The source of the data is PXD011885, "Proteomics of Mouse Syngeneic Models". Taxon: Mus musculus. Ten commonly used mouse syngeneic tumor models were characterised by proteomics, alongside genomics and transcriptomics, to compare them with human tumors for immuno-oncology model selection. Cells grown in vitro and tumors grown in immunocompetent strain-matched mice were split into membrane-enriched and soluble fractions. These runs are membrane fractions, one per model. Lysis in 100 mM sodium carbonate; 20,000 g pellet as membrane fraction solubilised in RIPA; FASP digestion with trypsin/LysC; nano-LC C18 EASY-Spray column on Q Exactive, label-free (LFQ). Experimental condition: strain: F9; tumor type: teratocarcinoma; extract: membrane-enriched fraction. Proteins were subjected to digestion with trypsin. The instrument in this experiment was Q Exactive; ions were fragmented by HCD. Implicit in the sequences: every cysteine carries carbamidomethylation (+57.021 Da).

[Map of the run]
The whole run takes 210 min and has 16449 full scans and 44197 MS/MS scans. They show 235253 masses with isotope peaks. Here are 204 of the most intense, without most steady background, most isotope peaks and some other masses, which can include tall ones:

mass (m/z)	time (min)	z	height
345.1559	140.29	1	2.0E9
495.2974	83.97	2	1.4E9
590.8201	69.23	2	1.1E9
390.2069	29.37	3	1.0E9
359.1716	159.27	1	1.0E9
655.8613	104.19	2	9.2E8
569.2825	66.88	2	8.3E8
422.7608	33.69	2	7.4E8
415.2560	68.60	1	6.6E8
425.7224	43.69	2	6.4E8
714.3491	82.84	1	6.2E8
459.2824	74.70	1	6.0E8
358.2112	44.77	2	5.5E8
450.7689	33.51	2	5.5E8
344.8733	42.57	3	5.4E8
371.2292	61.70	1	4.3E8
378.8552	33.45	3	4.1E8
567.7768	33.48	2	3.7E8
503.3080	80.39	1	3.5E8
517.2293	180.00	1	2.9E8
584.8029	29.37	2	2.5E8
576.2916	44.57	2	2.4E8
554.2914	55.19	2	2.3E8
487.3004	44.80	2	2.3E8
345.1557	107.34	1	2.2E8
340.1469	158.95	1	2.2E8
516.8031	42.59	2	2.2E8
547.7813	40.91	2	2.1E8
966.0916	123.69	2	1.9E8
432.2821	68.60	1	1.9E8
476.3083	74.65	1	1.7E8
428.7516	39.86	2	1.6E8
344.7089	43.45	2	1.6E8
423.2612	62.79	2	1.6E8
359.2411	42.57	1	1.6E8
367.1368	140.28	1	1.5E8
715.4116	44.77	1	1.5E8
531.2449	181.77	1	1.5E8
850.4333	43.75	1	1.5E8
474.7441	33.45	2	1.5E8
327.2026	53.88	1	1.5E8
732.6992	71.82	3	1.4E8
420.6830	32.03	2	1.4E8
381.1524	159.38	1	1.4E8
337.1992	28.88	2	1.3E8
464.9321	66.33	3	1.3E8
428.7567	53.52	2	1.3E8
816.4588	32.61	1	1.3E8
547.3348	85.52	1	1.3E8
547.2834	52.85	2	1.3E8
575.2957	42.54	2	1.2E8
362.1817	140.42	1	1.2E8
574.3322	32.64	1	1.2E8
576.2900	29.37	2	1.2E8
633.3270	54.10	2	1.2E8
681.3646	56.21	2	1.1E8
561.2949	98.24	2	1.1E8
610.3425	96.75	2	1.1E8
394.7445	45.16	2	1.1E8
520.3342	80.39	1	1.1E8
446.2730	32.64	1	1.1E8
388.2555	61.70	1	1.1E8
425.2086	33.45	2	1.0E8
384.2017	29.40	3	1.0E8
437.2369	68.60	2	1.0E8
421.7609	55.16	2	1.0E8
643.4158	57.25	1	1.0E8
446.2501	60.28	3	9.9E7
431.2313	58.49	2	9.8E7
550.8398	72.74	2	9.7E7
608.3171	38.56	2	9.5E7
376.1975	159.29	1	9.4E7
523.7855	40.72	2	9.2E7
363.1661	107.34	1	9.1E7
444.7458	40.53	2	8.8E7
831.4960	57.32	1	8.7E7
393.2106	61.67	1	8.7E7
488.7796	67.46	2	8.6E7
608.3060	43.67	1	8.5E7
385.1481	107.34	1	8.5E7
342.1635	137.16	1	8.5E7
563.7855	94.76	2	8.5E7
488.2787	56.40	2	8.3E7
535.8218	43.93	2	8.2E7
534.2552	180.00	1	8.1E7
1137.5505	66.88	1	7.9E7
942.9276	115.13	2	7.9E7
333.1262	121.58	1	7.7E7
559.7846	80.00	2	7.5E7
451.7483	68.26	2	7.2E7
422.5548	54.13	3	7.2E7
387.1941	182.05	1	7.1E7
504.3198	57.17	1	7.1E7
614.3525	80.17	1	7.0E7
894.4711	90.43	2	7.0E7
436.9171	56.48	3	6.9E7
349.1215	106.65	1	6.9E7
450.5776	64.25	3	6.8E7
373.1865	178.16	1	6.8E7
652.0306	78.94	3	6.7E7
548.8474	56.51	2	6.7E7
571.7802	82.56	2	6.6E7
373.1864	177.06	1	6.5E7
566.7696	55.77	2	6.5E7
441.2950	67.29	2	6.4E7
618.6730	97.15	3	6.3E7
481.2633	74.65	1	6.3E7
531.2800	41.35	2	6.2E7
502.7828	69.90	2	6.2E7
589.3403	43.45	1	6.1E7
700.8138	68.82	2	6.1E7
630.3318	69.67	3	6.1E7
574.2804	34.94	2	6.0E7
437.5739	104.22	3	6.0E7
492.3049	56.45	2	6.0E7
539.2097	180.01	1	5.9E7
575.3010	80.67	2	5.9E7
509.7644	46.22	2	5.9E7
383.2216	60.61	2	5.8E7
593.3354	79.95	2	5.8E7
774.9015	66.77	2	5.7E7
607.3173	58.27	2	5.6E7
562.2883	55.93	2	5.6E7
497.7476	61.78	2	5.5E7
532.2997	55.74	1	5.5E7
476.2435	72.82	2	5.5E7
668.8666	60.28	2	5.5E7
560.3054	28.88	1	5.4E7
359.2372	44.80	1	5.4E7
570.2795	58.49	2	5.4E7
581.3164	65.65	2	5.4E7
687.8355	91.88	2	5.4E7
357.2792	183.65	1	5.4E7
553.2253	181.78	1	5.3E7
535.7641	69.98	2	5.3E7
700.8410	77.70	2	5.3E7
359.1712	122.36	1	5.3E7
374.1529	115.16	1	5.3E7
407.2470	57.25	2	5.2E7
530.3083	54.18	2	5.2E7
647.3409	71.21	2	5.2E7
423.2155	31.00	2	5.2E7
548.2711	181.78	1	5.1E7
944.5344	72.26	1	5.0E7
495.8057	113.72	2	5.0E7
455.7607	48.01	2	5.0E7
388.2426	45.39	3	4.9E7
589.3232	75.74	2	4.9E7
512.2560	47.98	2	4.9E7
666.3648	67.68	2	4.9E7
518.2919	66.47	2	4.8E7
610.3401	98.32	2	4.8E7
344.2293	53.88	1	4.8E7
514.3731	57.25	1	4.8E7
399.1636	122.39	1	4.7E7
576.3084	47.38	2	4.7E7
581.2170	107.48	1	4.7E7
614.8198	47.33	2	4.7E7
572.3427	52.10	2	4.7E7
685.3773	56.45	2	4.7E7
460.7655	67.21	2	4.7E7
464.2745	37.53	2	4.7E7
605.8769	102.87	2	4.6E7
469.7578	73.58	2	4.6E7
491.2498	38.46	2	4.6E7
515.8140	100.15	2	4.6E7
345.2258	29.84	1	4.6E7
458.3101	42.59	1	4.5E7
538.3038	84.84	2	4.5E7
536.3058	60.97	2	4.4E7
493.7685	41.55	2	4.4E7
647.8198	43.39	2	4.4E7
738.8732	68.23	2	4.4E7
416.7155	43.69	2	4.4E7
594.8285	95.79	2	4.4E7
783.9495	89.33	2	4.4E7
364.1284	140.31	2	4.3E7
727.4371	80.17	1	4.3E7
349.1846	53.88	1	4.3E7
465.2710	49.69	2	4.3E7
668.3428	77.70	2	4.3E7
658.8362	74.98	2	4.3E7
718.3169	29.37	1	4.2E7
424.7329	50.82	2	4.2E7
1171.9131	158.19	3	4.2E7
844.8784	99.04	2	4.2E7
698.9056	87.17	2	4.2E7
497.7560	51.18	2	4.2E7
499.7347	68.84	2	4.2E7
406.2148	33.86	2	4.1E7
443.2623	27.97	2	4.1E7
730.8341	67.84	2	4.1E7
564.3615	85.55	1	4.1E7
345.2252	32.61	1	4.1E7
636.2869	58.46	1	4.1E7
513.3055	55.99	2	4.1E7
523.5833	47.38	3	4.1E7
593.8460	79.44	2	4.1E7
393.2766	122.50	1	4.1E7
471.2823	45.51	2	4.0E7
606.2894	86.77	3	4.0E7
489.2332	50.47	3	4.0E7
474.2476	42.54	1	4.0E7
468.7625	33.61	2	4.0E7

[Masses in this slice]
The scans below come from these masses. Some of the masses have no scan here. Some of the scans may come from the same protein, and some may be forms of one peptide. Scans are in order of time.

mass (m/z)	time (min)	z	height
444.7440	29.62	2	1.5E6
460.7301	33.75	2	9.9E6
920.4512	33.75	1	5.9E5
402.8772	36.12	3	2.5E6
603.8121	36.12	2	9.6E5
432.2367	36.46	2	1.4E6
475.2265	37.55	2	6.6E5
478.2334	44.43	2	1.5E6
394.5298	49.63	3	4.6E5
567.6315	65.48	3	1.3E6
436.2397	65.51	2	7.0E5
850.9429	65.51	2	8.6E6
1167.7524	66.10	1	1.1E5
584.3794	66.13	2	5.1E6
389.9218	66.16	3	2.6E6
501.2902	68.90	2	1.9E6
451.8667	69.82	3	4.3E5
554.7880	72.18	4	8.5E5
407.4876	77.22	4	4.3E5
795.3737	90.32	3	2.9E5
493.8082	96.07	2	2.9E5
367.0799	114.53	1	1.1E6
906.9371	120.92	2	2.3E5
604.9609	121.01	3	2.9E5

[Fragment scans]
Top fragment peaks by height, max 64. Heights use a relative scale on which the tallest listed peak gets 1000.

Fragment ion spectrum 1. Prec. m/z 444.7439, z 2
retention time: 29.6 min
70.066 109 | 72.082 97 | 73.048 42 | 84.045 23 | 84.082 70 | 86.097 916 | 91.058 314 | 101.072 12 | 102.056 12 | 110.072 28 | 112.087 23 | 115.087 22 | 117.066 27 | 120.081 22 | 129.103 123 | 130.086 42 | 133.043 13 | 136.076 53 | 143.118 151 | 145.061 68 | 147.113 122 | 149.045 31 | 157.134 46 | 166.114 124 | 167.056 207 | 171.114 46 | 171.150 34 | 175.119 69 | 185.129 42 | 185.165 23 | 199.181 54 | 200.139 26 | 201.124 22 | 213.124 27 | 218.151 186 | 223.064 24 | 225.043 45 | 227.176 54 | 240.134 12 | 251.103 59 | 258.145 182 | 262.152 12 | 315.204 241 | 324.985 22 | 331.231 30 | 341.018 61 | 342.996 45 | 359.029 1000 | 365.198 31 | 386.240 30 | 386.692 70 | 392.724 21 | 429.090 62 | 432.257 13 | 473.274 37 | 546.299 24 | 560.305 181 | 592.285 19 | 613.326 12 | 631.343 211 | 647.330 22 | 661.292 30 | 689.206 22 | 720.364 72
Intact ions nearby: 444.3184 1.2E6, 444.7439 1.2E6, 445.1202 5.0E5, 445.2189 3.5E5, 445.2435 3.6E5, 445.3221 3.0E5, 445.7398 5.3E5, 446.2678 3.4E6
Annotation:
86.097  imm(L/I)
315.204  y3
631.343  y7
218.151  y2
258.145  b3
560.305  y6
143.118  internal-GL-CO
129.103  y1-H2O
147.113  y1
70.066  imm(P)
84.082  imm(K-NH3)
145.061  b2
171.114  internal-GL
157.134  internal-LA-CO
130.086  y1-NH3
185.129  internal-LA
473.274  y5
386.240  y4
117.066  a2
200.139  y2-H2O
201.124  y2-NH3
613.326  y7-H2O
240.134  b3-H2O
First choice: SGLASSAPAK (confidence 99%)
From: Ribosomal L1 domain-containing protein 1 (Rsl1d1, Q8BVY0)

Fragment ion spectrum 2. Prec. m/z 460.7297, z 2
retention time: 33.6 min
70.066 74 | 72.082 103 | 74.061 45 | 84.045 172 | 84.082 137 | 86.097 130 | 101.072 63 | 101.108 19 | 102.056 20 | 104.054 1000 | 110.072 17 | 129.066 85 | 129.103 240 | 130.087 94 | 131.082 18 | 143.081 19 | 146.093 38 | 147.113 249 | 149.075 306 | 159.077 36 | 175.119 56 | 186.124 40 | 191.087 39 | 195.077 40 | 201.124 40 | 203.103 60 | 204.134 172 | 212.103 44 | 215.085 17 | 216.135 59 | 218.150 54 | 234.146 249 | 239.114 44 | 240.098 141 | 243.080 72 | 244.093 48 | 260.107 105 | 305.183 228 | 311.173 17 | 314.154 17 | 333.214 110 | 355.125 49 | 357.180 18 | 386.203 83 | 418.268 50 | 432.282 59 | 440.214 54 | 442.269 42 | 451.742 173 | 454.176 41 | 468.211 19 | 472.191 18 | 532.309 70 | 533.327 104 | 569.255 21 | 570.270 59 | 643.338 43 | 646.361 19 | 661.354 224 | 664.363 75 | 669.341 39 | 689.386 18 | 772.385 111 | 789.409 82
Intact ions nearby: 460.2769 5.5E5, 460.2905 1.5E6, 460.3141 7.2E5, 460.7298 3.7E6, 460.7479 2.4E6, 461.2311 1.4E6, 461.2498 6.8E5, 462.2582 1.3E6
Annotation:
104.054  imm(M)
147.113  y1
129.103  y1-H2O
305.183  y3
661.354  y6
204.134  y2
84.045  imm(E-H2O)
84.082  imm(K-NH3)
86.097  imm(L/I)
772.385  y7-NH3
260.107  b2
130.087  y1-NH3
386.203  y7-H2O^2
789.409  y7
243.080  b2-NH3
532.309  y5
101.072  imm(Q)
418.268  y4
244.093  internal-EN
74.061  imm(T)
643.338  y6-H2O
186.124  y2-H2O
201.124  y4-NH3^2
159.077  internal-TG
102.056  imm(E)
101.108  imm(K)
131.082  internal-TG-CO
357.180  internal-ENI
First choice: MQENITGK (confidence 99%)
From: Ribosomal L1 domain-containing protein 1 (Rsl1d1, Q8BVY0)

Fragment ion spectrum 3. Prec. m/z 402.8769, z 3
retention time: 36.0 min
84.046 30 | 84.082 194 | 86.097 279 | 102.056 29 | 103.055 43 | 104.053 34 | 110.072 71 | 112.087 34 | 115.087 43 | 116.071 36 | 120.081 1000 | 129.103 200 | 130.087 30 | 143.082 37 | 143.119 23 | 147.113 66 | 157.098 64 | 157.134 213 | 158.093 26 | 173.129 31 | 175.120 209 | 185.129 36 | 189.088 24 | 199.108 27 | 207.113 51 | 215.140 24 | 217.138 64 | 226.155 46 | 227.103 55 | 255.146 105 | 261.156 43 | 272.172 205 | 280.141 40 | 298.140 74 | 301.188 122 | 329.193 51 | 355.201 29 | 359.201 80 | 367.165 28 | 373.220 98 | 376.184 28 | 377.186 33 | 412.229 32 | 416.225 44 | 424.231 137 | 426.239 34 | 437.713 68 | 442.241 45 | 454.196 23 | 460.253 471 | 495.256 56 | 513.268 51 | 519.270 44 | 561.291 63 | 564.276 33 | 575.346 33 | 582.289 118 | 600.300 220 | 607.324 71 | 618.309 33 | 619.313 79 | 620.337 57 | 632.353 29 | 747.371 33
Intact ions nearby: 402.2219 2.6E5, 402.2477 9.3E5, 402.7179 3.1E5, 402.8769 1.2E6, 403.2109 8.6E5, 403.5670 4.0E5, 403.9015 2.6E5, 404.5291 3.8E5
Annotation:
120.081  imm(F)
460.253  y4
600.300  b6
175.120  y1
272.172  y2
84.082  imm(K-NH3)
582.289  b6-H2O
255.146  y2-NH3
373.220  y3
298.140  internal-PEA
607.324  y5
495.256  b5-H2O
227.103  internal-PE
513.268  b5
226.155  b2
442.241  y4-H2O
112.087  imm(R-NH3)
426.239  b4
747.371  b7
84.046  imm(E-H2O)
102.056  imm(E)
355.201  b3
199.108  internal-TP
158.093  y1-NH3
189.088  internal-ST
First choice: KPEASSFSTPR (confidence 99%)
From: Ribosomal L1 domain-containing protein 1 (Rsl1d1, Q8BVY0)

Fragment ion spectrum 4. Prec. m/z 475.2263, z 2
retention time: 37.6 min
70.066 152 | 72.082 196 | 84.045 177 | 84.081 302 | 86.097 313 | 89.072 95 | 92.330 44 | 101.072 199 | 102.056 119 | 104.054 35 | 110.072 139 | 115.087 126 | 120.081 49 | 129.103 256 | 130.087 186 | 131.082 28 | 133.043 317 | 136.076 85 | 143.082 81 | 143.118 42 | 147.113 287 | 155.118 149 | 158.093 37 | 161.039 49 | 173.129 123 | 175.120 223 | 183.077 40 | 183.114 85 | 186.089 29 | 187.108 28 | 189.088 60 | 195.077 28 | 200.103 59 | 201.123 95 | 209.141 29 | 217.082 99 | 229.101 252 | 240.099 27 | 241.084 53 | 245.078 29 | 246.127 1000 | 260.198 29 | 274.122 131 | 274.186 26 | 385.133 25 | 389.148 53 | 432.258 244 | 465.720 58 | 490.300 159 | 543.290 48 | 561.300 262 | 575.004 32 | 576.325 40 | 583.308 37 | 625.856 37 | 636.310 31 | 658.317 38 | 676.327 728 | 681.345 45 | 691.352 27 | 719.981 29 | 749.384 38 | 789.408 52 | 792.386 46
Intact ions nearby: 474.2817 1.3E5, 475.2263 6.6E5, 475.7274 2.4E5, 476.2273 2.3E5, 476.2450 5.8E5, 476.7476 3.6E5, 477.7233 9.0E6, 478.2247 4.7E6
Annotation:
246.127  a2
676.327  y6
133.043  a1
86.097  imm(L/I)
84.081  imm(K-NH3)
147.113  y1
561.300  y5
129.103  y1-H2O
72.082  imm(V)
130.087  y1-NH3
274.122  b2
389.148  b3
789.408  y7
543.290  y5-H2O
658.317  y6-H2O
187.108  internal-VS
First choice: CLDVSNNK (confidence 95%)
From: NALP-beta (Nlrp4d, Q66X24)

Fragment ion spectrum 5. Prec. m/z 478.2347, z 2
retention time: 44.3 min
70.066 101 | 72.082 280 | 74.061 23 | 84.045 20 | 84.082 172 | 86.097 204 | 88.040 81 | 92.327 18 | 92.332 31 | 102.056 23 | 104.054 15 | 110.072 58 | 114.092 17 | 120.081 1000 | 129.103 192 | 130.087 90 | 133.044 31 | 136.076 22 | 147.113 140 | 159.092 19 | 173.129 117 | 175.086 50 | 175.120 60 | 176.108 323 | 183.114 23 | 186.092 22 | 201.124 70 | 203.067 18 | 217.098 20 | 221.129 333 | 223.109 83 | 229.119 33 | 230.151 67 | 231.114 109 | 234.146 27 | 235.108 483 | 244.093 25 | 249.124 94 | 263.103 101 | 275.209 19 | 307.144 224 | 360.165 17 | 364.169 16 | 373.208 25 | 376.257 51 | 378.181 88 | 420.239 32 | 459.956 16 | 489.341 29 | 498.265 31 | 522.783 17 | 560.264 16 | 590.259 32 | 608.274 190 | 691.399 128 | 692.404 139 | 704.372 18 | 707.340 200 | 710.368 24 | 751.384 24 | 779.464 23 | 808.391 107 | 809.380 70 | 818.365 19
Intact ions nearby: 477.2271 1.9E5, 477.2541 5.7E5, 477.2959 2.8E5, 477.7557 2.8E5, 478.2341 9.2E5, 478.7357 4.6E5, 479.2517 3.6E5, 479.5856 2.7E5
Annotation:
120.081  imm(F)
221.129  a2
72.082  imm(V)
307.144  y2
707.340  y6
129.103  y1-H2O
608.274  y5
84.082  imm(K-NH3)
147.113  y1
173.129  internal-TV-CO
231.114  b2-H2O
808.391  y7
249.124  b2
130.087  y1-NH3
378.181  y3
201.124  internal-TV
229.119  internal-VE
590.259  y5-H2O
133.044  imm(C(cam))
102.056  imm(E)
183.114  internal-TV-H2O
74.061  imm(T)
84.045  imm(E-H2O)
First choice: FTVETACK (confidence 99%)
From: DNA topoisomerase 2-beta (Top2b, Q64511)

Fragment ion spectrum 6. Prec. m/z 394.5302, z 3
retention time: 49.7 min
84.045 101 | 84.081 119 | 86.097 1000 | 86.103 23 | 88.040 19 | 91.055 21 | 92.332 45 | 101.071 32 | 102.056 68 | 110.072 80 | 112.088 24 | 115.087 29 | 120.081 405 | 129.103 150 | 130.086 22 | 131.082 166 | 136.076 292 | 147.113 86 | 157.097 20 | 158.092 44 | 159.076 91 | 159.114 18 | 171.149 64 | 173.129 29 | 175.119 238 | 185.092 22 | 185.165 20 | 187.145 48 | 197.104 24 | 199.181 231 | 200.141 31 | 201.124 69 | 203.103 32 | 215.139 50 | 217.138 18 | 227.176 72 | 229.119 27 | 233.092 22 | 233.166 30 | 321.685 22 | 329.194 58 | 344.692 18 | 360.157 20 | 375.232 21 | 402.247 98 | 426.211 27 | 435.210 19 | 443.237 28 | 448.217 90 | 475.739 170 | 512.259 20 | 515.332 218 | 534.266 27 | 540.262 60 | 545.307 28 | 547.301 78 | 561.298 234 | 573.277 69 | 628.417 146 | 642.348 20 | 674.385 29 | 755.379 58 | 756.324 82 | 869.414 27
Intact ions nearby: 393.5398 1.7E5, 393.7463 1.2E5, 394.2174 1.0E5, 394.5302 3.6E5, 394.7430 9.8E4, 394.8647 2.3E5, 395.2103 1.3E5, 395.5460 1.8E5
Annotation: none made
First choice: no reliable match

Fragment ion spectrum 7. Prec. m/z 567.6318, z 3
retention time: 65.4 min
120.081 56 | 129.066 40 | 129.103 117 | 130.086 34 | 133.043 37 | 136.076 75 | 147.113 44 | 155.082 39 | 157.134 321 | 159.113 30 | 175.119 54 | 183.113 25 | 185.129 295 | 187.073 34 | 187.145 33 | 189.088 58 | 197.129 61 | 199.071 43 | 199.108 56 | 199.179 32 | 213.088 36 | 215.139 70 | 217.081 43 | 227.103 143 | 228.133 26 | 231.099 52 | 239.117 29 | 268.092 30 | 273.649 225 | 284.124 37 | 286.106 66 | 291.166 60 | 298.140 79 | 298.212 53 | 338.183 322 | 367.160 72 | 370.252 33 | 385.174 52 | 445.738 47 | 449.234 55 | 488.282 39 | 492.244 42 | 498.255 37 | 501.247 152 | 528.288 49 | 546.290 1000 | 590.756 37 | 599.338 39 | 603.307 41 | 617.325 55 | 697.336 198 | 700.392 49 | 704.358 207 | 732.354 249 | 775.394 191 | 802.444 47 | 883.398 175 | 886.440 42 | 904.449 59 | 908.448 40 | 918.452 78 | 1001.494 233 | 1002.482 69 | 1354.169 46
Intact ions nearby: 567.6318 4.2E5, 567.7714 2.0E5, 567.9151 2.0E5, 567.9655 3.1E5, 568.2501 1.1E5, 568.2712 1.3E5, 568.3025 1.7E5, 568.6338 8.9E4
Annotation:
546.290  y6
157.134  a2
185.129  b2
1001.494  y11
273.649  y6^2
704.358  y8
775.394  y9
501.247  y11^2
227.103  internal-PE
129.103  y1-H2O
298.140  internal-PEA
291.166  y3
904.449  y10
189.088  internal-TS
199.108  internal-TP
449.234  y5
617.325  y7
298.212  b3
231.099  internal-TE
385.174  internal-PEAS
700.392  b7
528.288  y6-H2O
147.113  y1
492.244  y11-H2O^2
886.440  y10-H2O
599.338  b6
155.082  internal-PG
213.088  internal-TE-H2O
130.086  y1-NH3
First choice: ALLATETPEASAPGTSGK (confidence 99%)
From: Ribosomal L1 domain-containing protein 1 (Rsl1d1, Q8BVY0)
Probably co-isolated: DTSVEDALER (2+, m/z 567.77): y1 175.119, b2 217.081, y4 488.282, y5 603.307, y6 732.354, y8 918.452

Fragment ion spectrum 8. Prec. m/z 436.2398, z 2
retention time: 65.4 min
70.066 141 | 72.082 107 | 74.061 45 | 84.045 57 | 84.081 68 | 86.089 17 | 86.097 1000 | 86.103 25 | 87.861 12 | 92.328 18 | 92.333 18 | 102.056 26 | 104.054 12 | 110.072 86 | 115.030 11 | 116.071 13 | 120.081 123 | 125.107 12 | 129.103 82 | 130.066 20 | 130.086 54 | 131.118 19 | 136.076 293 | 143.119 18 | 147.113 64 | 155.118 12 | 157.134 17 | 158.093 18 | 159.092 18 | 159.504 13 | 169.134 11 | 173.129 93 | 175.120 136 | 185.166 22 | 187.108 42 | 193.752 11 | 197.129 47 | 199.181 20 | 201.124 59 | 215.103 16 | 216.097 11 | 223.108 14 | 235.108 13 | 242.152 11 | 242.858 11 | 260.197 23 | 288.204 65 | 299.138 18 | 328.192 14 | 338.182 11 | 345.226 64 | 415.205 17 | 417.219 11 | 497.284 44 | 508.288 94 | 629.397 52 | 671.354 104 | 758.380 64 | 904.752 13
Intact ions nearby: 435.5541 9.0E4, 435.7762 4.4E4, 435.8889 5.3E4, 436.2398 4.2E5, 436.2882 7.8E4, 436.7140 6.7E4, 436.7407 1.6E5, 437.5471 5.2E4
Annotation:
86.097  imm(L/I)
136.076  imm(Y)
175.120  y1
671.354  y5
508.288  y4
173.129  a2
288.204  y2
345.226  y3
758.380  y6
201.124  b2
158.093  y1-NH3
First choice: LSYYGLR (confidence 99%)
From: DNA topoisomerase 2-beta (Top2b, Q64511)

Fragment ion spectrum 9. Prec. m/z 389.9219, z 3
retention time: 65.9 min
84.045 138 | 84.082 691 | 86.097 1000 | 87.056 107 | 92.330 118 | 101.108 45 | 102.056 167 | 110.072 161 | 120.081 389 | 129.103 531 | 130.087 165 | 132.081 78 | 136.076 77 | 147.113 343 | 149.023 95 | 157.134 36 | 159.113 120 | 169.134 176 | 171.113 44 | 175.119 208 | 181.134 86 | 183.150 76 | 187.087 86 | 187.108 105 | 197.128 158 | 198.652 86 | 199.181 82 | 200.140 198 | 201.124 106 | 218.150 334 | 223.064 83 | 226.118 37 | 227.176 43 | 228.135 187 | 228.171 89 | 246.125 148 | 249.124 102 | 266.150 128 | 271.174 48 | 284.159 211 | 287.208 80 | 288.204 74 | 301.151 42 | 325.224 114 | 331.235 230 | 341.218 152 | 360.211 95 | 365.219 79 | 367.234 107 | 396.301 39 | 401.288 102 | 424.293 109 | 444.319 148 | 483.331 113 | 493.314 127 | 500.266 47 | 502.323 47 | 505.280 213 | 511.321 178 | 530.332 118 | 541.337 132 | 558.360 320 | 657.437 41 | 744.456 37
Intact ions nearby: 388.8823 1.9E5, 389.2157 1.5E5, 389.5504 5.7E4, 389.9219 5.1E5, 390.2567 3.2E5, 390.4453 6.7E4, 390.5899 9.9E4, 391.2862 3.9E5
Annotation:
86.097  imm(L/I)
84.082  imm(K-NH3)
129.103  y1-H2O
147.113  y1
218.150  y2
558.360  y5
331.235  y3
284.159  internal-PVS
200.140  y2-H2O
511.321  b5
130.087  y1-NH3
341.218  internal-NLL
444.319  y4
541.337  y5-NH3
266.150  internal-PVS-H2O
493.314  b5-H2O
325.224  b3
483.331  a5
424.293  b4
87.056  imm(N)
201.124  y2-NH3
228.171  b2
271.174  y5-NH3^2
502.323  b10-H2O^2
101.108  a1
301.151  internal-SVN
657.437  y6
396.301  a4
First choice: KVPVSVNLLAK (confidence 99%)
From: Ribosomal L1 domain-containing protein 1 (Rsl1d1, Q8BVY0)

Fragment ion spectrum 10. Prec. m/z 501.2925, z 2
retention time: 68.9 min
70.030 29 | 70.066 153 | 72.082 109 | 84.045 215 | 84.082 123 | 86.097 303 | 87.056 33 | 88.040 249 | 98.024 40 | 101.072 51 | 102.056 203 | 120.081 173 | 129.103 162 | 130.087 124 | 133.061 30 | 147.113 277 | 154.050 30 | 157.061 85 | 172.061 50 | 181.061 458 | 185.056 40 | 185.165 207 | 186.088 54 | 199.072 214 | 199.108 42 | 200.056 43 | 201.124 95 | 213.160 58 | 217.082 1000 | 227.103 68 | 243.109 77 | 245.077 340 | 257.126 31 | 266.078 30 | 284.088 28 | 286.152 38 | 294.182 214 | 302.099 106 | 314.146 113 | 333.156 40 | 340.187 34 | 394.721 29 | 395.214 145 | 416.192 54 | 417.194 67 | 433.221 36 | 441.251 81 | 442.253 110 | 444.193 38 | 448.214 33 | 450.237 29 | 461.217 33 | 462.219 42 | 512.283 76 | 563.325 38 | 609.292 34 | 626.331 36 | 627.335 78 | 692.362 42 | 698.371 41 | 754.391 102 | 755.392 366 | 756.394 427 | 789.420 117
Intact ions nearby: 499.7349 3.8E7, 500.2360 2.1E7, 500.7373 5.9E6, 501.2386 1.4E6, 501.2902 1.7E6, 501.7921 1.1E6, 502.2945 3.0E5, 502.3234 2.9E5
Annotation:
86.097  imm(L/I)
147.113  y1
84.045  imm(E-H2O)
185.165  a2
102.056  imm(E)
129.103  y1-H2O
70.066  imm(P)
395.214  y7^2
130.087  y1-NH3
84.082  imm(K-NH3)
789.420  y7
72.082  imm(V)
213.160  b2
692.362  y6
563.325  y5
340.187  internal-PEI
450.237  y4
First choice: IVPEITAMK (confidence 99%)
From: DNA topoisomerase 2-beta (Top2b, Q64511)
Probably co-isolated: DEGANAFFK (2+, m/z 499.73): b2 245.077, y2 294.182, b3 302.099, y3 441.251, y5 626.331, y7 754.391

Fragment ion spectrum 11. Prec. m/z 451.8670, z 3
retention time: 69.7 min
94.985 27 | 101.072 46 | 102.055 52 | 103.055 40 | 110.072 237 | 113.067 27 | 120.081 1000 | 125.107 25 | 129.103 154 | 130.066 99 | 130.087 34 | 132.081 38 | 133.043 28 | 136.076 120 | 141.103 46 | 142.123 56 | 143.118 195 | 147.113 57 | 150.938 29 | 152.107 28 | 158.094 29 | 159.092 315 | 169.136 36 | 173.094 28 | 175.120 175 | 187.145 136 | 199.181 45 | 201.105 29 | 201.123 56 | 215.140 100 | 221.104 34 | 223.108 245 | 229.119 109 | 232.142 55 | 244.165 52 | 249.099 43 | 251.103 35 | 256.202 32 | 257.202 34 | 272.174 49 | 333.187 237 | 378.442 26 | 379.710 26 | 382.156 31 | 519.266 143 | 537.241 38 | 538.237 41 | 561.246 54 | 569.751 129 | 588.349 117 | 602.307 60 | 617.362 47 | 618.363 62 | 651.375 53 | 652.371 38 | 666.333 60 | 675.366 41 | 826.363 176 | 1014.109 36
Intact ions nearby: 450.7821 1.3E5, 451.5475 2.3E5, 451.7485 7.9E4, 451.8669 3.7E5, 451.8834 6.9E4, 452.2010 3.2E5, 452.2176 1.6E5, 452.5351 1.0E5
Annotation:
120.081  imm(F)
159.092  imm(W)
333.187  y3
110.072  imm(H)
826.363  y6
175.120  y1
519.266  y4
666.333  y5
232.142  y2
101.072  imm(Q)
537.241  y8-H2O^2
158.094  y1-NH3
133.043  imm(C(cam))
First choice: FDQHCFWTGR (confidence 99%)
From: Palmitoyltransferase ZDHHC13 (Zdhhc13, Q9CWU2)

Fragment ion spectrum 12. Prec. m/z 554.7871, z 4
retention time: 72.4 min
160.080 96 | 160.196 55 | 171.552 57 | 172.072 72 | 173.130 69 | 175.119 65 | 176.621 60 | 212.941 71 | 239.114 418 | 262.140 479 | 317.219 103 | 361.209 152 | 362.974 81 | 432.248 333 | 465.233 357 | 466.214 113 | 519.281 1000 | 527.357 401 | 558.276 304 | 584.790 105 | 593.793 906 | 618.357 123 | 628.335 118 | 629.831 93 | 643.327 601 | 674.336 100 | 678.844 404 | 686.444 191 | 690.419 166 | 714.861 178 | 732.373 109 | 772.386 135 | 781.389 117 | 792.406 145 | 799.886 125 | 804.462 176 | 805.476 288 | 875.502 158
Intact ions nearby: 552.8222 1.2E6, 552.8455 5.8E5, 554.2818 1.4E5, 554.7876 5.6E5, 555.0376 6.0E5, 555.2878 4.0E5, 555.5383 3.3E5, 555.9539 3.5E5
Annotation:
519.281  y5
593.793  b10^2
643.327  b11^2
262.140  y2
239.114  b2
678.844  b12^2
465.233  b8^2
432.248  y4
558.276  b9^2
361.209  y3
792.406  b7
772.386  y8-NH3
799.886  b15^2
618.357  y6
584.790  b10-H2O^2
172.072  internal-GN
First choice: THQNTPLHWAVAAGNVSAVDK (confidence 99%)
From: Palmitoyltransferase ZDHHC13 (Zdhhc13, Q9CWU2)

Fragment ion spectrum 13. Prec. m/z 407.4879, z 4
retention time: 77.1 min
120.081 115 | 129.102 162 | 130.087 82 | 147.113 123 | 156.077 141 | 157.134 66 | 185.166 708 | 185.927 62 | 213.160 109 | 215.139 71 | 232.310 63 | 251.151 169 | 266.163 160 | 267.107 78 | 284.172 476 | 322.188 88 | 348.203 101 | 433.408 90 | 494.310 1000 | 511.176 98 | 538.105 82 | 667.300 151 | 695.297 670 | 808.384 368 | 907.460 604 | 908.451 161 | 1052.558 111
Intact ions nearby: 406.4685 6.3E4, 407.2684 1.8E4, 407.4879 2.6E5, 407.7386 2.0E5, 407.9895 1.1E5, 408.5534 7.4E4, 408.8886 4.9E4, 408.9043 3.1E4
Annotation:
494.310  y4
185.166  a2
907.460  b8
284.172  y2
251.151  internal-LH
129.102  y1-H2O
266.163  y2-H2O
147.113  y1
213.160  b2
348.203  internal-PLH
511.176  internal-HEDE
322.188  y8^3
130.087  y1-NH3
267.107  internal-HE
First choice: LVIAHEDELIPLHK (confidence 90%)
From: Chromodomain-helicase-DNA-binding protein 1 (Chd1, P40201)

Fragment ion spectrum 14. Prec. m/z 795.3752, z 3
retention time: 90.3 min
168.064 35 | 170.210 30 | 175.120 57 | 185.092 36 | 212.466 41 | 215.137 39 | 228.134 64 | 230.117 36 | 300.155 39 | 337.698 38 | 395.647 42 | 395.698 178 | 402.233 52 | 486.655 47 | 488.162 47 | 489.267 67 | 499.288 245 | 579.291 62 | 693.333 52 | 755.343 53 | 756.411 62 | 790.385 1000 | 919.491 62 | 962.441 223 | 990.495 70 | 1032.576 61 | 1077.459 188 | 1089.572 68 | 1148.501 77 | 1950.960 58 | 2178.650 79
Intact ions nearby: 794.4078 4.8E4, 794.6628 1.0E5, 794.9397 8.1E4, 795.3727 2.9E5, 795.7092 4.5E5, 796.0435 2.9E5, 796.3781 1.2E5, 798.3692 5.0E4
Annotation:
790.385  y7
962.441  y9
1077.459  y10
395.698  y7^2
1148.501  y11
990.495  b11-H2O
1089.572  b12-H2O
579.291  y5
175.120  y1
693.333  y6
300.155  internal-AVE
230.117  b3
First choice: GATGATTTIYAVEADGDPNAGFER (confidence 90%)
From: Chromodomain-helicase-DNA-binding protein 1 (Chd1, P40201)

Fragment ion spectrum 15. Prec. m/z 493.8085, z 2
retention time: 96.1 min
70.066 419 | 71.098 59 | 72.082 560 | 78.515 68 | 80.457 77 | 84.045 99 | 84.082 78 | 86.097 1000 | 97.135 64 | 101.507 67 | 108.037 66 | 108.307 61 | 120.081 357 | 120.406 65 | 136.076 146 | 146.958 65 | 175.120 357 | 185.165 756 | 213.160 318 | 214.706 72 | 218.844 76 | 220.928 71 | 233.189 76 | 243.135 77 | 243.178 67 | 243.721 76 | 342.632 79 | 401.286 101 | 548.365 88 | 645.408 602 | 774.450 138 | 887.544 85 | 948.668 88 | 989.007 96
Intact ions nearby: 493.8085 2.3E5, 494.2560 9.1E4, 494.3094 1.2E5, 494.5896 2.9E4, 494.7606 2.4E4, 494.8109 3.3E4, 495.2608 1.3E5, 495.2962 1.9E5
Annotation:
86.097  imm(L/I)
185.165  a2
645.408  y5
72.082  imm(V)
70.066  imm(P)
175.120  y1
120.081  imm(F)
213.160  b2
774.450  y6
401.286  y3
84.045  imm(E-H2O)
548.365  y4
887.544  y7
243.135  internal-LE
First choice: VLEPFLLR (confidence 99%)
From: Chromodomain-helicase-DNA-binding protein 2 (Chd2, E9PZM4)

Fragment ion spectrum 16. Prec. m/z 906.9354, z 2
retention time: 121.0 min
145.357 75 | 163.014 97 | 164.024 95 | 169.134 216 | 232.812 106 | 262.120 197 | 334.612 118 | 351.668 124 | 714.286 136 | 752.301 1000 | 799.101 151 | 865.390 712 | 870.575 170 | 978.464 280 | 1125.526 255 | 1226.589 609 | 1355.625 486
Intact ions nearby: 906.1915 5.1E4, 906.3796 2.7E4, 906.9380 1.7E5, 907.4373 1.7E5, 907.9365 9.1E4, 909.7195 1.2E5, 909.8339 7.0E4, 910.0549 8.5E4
Annotation:
752.301  y7
865.390  y8
1226.589  y11
1355.625  y12
978.464  y9
1125.526  y10
262.120  b2
First choice: FNPVETFLLGSCASDR (confidence 90%)
From: DDB1- and CUL4-associated factor 13 (Dcaf13, Q6PAC3)

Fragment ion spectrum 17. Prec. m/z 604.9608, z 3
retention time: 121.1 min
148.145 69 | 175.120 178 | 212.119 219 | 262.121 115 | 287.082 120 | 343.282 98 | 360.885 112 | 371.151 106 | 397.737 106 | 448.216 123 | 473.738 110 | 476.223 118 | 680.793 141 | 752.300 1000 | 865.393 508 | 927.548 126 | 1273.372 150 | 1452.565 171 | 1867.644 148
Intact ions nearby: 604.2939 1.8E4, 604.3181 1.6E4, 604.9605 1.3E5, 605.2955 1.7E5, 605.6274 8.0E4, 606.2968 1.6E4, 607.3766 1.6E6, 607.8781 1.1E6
Same neutral mass as scan 16, at another charge and at about the same time. Recurring here: scan 16's b2, y7 and y8.
Annotation:
752.300  y7
865.393  y8
175.120  y1
448.216  y4
262.121  b2
First choice: FNPVETFLLGSCASDR (confidence 90%)
From: DDB1- and CUL4-associated factor 13 (Dcaf13, Q6PAC3)

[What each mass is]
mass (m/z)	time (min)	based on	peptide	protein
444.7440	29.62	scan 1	SGLASSAPAK	Rsl1d1
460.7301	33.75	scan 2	MQENITGK	Rsl1d1
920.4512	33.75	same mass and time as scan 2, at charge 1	MQENITGK	Rsl1d1
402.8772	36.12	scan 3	KPEASSFSTPR	Rsl1d1
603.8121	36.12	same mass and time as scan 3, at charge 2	KPEASSFSTPR	Rsl1d1
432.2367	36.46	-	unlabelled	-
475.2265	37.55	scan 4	CLDVSNNK	Nlrp4d
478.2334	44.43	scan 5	FTVETACK	Top2b
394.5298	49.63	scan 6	unlabelled	-
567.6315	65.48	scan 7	ALLATETPEASAPGTSGK	Rsl1d1
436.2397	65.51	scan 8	LSYYGLR	Top2b
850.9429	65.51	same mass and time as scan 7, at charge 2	ALLATETPEASAPGTSGK	Rsl1d1
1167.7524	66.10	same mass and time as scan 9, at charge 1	KVPVSVNLLAK	Rsl1d1
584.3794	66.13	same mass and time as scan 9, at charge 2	KVPVSVNLLAK	Rsl1d1
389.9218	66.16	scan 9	KVPVSVNLLAK	Rsl1d1
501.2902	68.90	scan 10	IVPEITAMK	Top2b
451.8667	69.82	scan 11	FDQHCFWTGR	Zdhhc13
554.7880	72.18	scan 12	THQNTPLHWAVAAGNVSAVDK	Zdhhc13
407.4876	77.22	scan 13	LVIAHEDELIPLHK	Chd1
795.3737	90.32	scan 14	GATGATTTIYAVEADGDPNAGFER	Chd1
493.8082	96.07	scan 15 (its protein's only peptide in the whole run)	VLEPFLLR	Chd2 (rests on one peptide)
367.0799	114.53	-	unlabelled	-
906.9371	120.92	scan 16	FNPVETFLLGSCASDR	Dcaf13
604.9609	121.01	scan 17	FNPVETFLLGSCASDR	Dcaf13

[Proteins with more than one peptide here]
- Scans 1, 2, 3, 7 and 9: 5 peptides of Ribosomal L1 domain-containing protein 1 (Rsl1d1, Q8BVY0). These scans cover residues 177-187, 316-325, 368-375, 393-410 and 421-431 of its 452 residues.
- Scans 5, 8 and 10: 3 peptides of DNA topoisomerase 2-beta (Top2b, Q64511). These scans cover residues 186-193, 1036-1042 and 1230-1238 of its 1612 residues.
- Scans 11 and 12: 2 peptides of Palmitoyltransferase ZDHHC13 (Zdhhc13, Q9CWU2). These scans cover residues 215-235 and 452-461 of its 622 residues.
- Scans 13 and 14: 2 peptides of Chromodomain-helicase-DNA-binding protein 1 (Chd1, P40201). These scans cover residues 284-307 and 1211-1224 of its 1711 residues.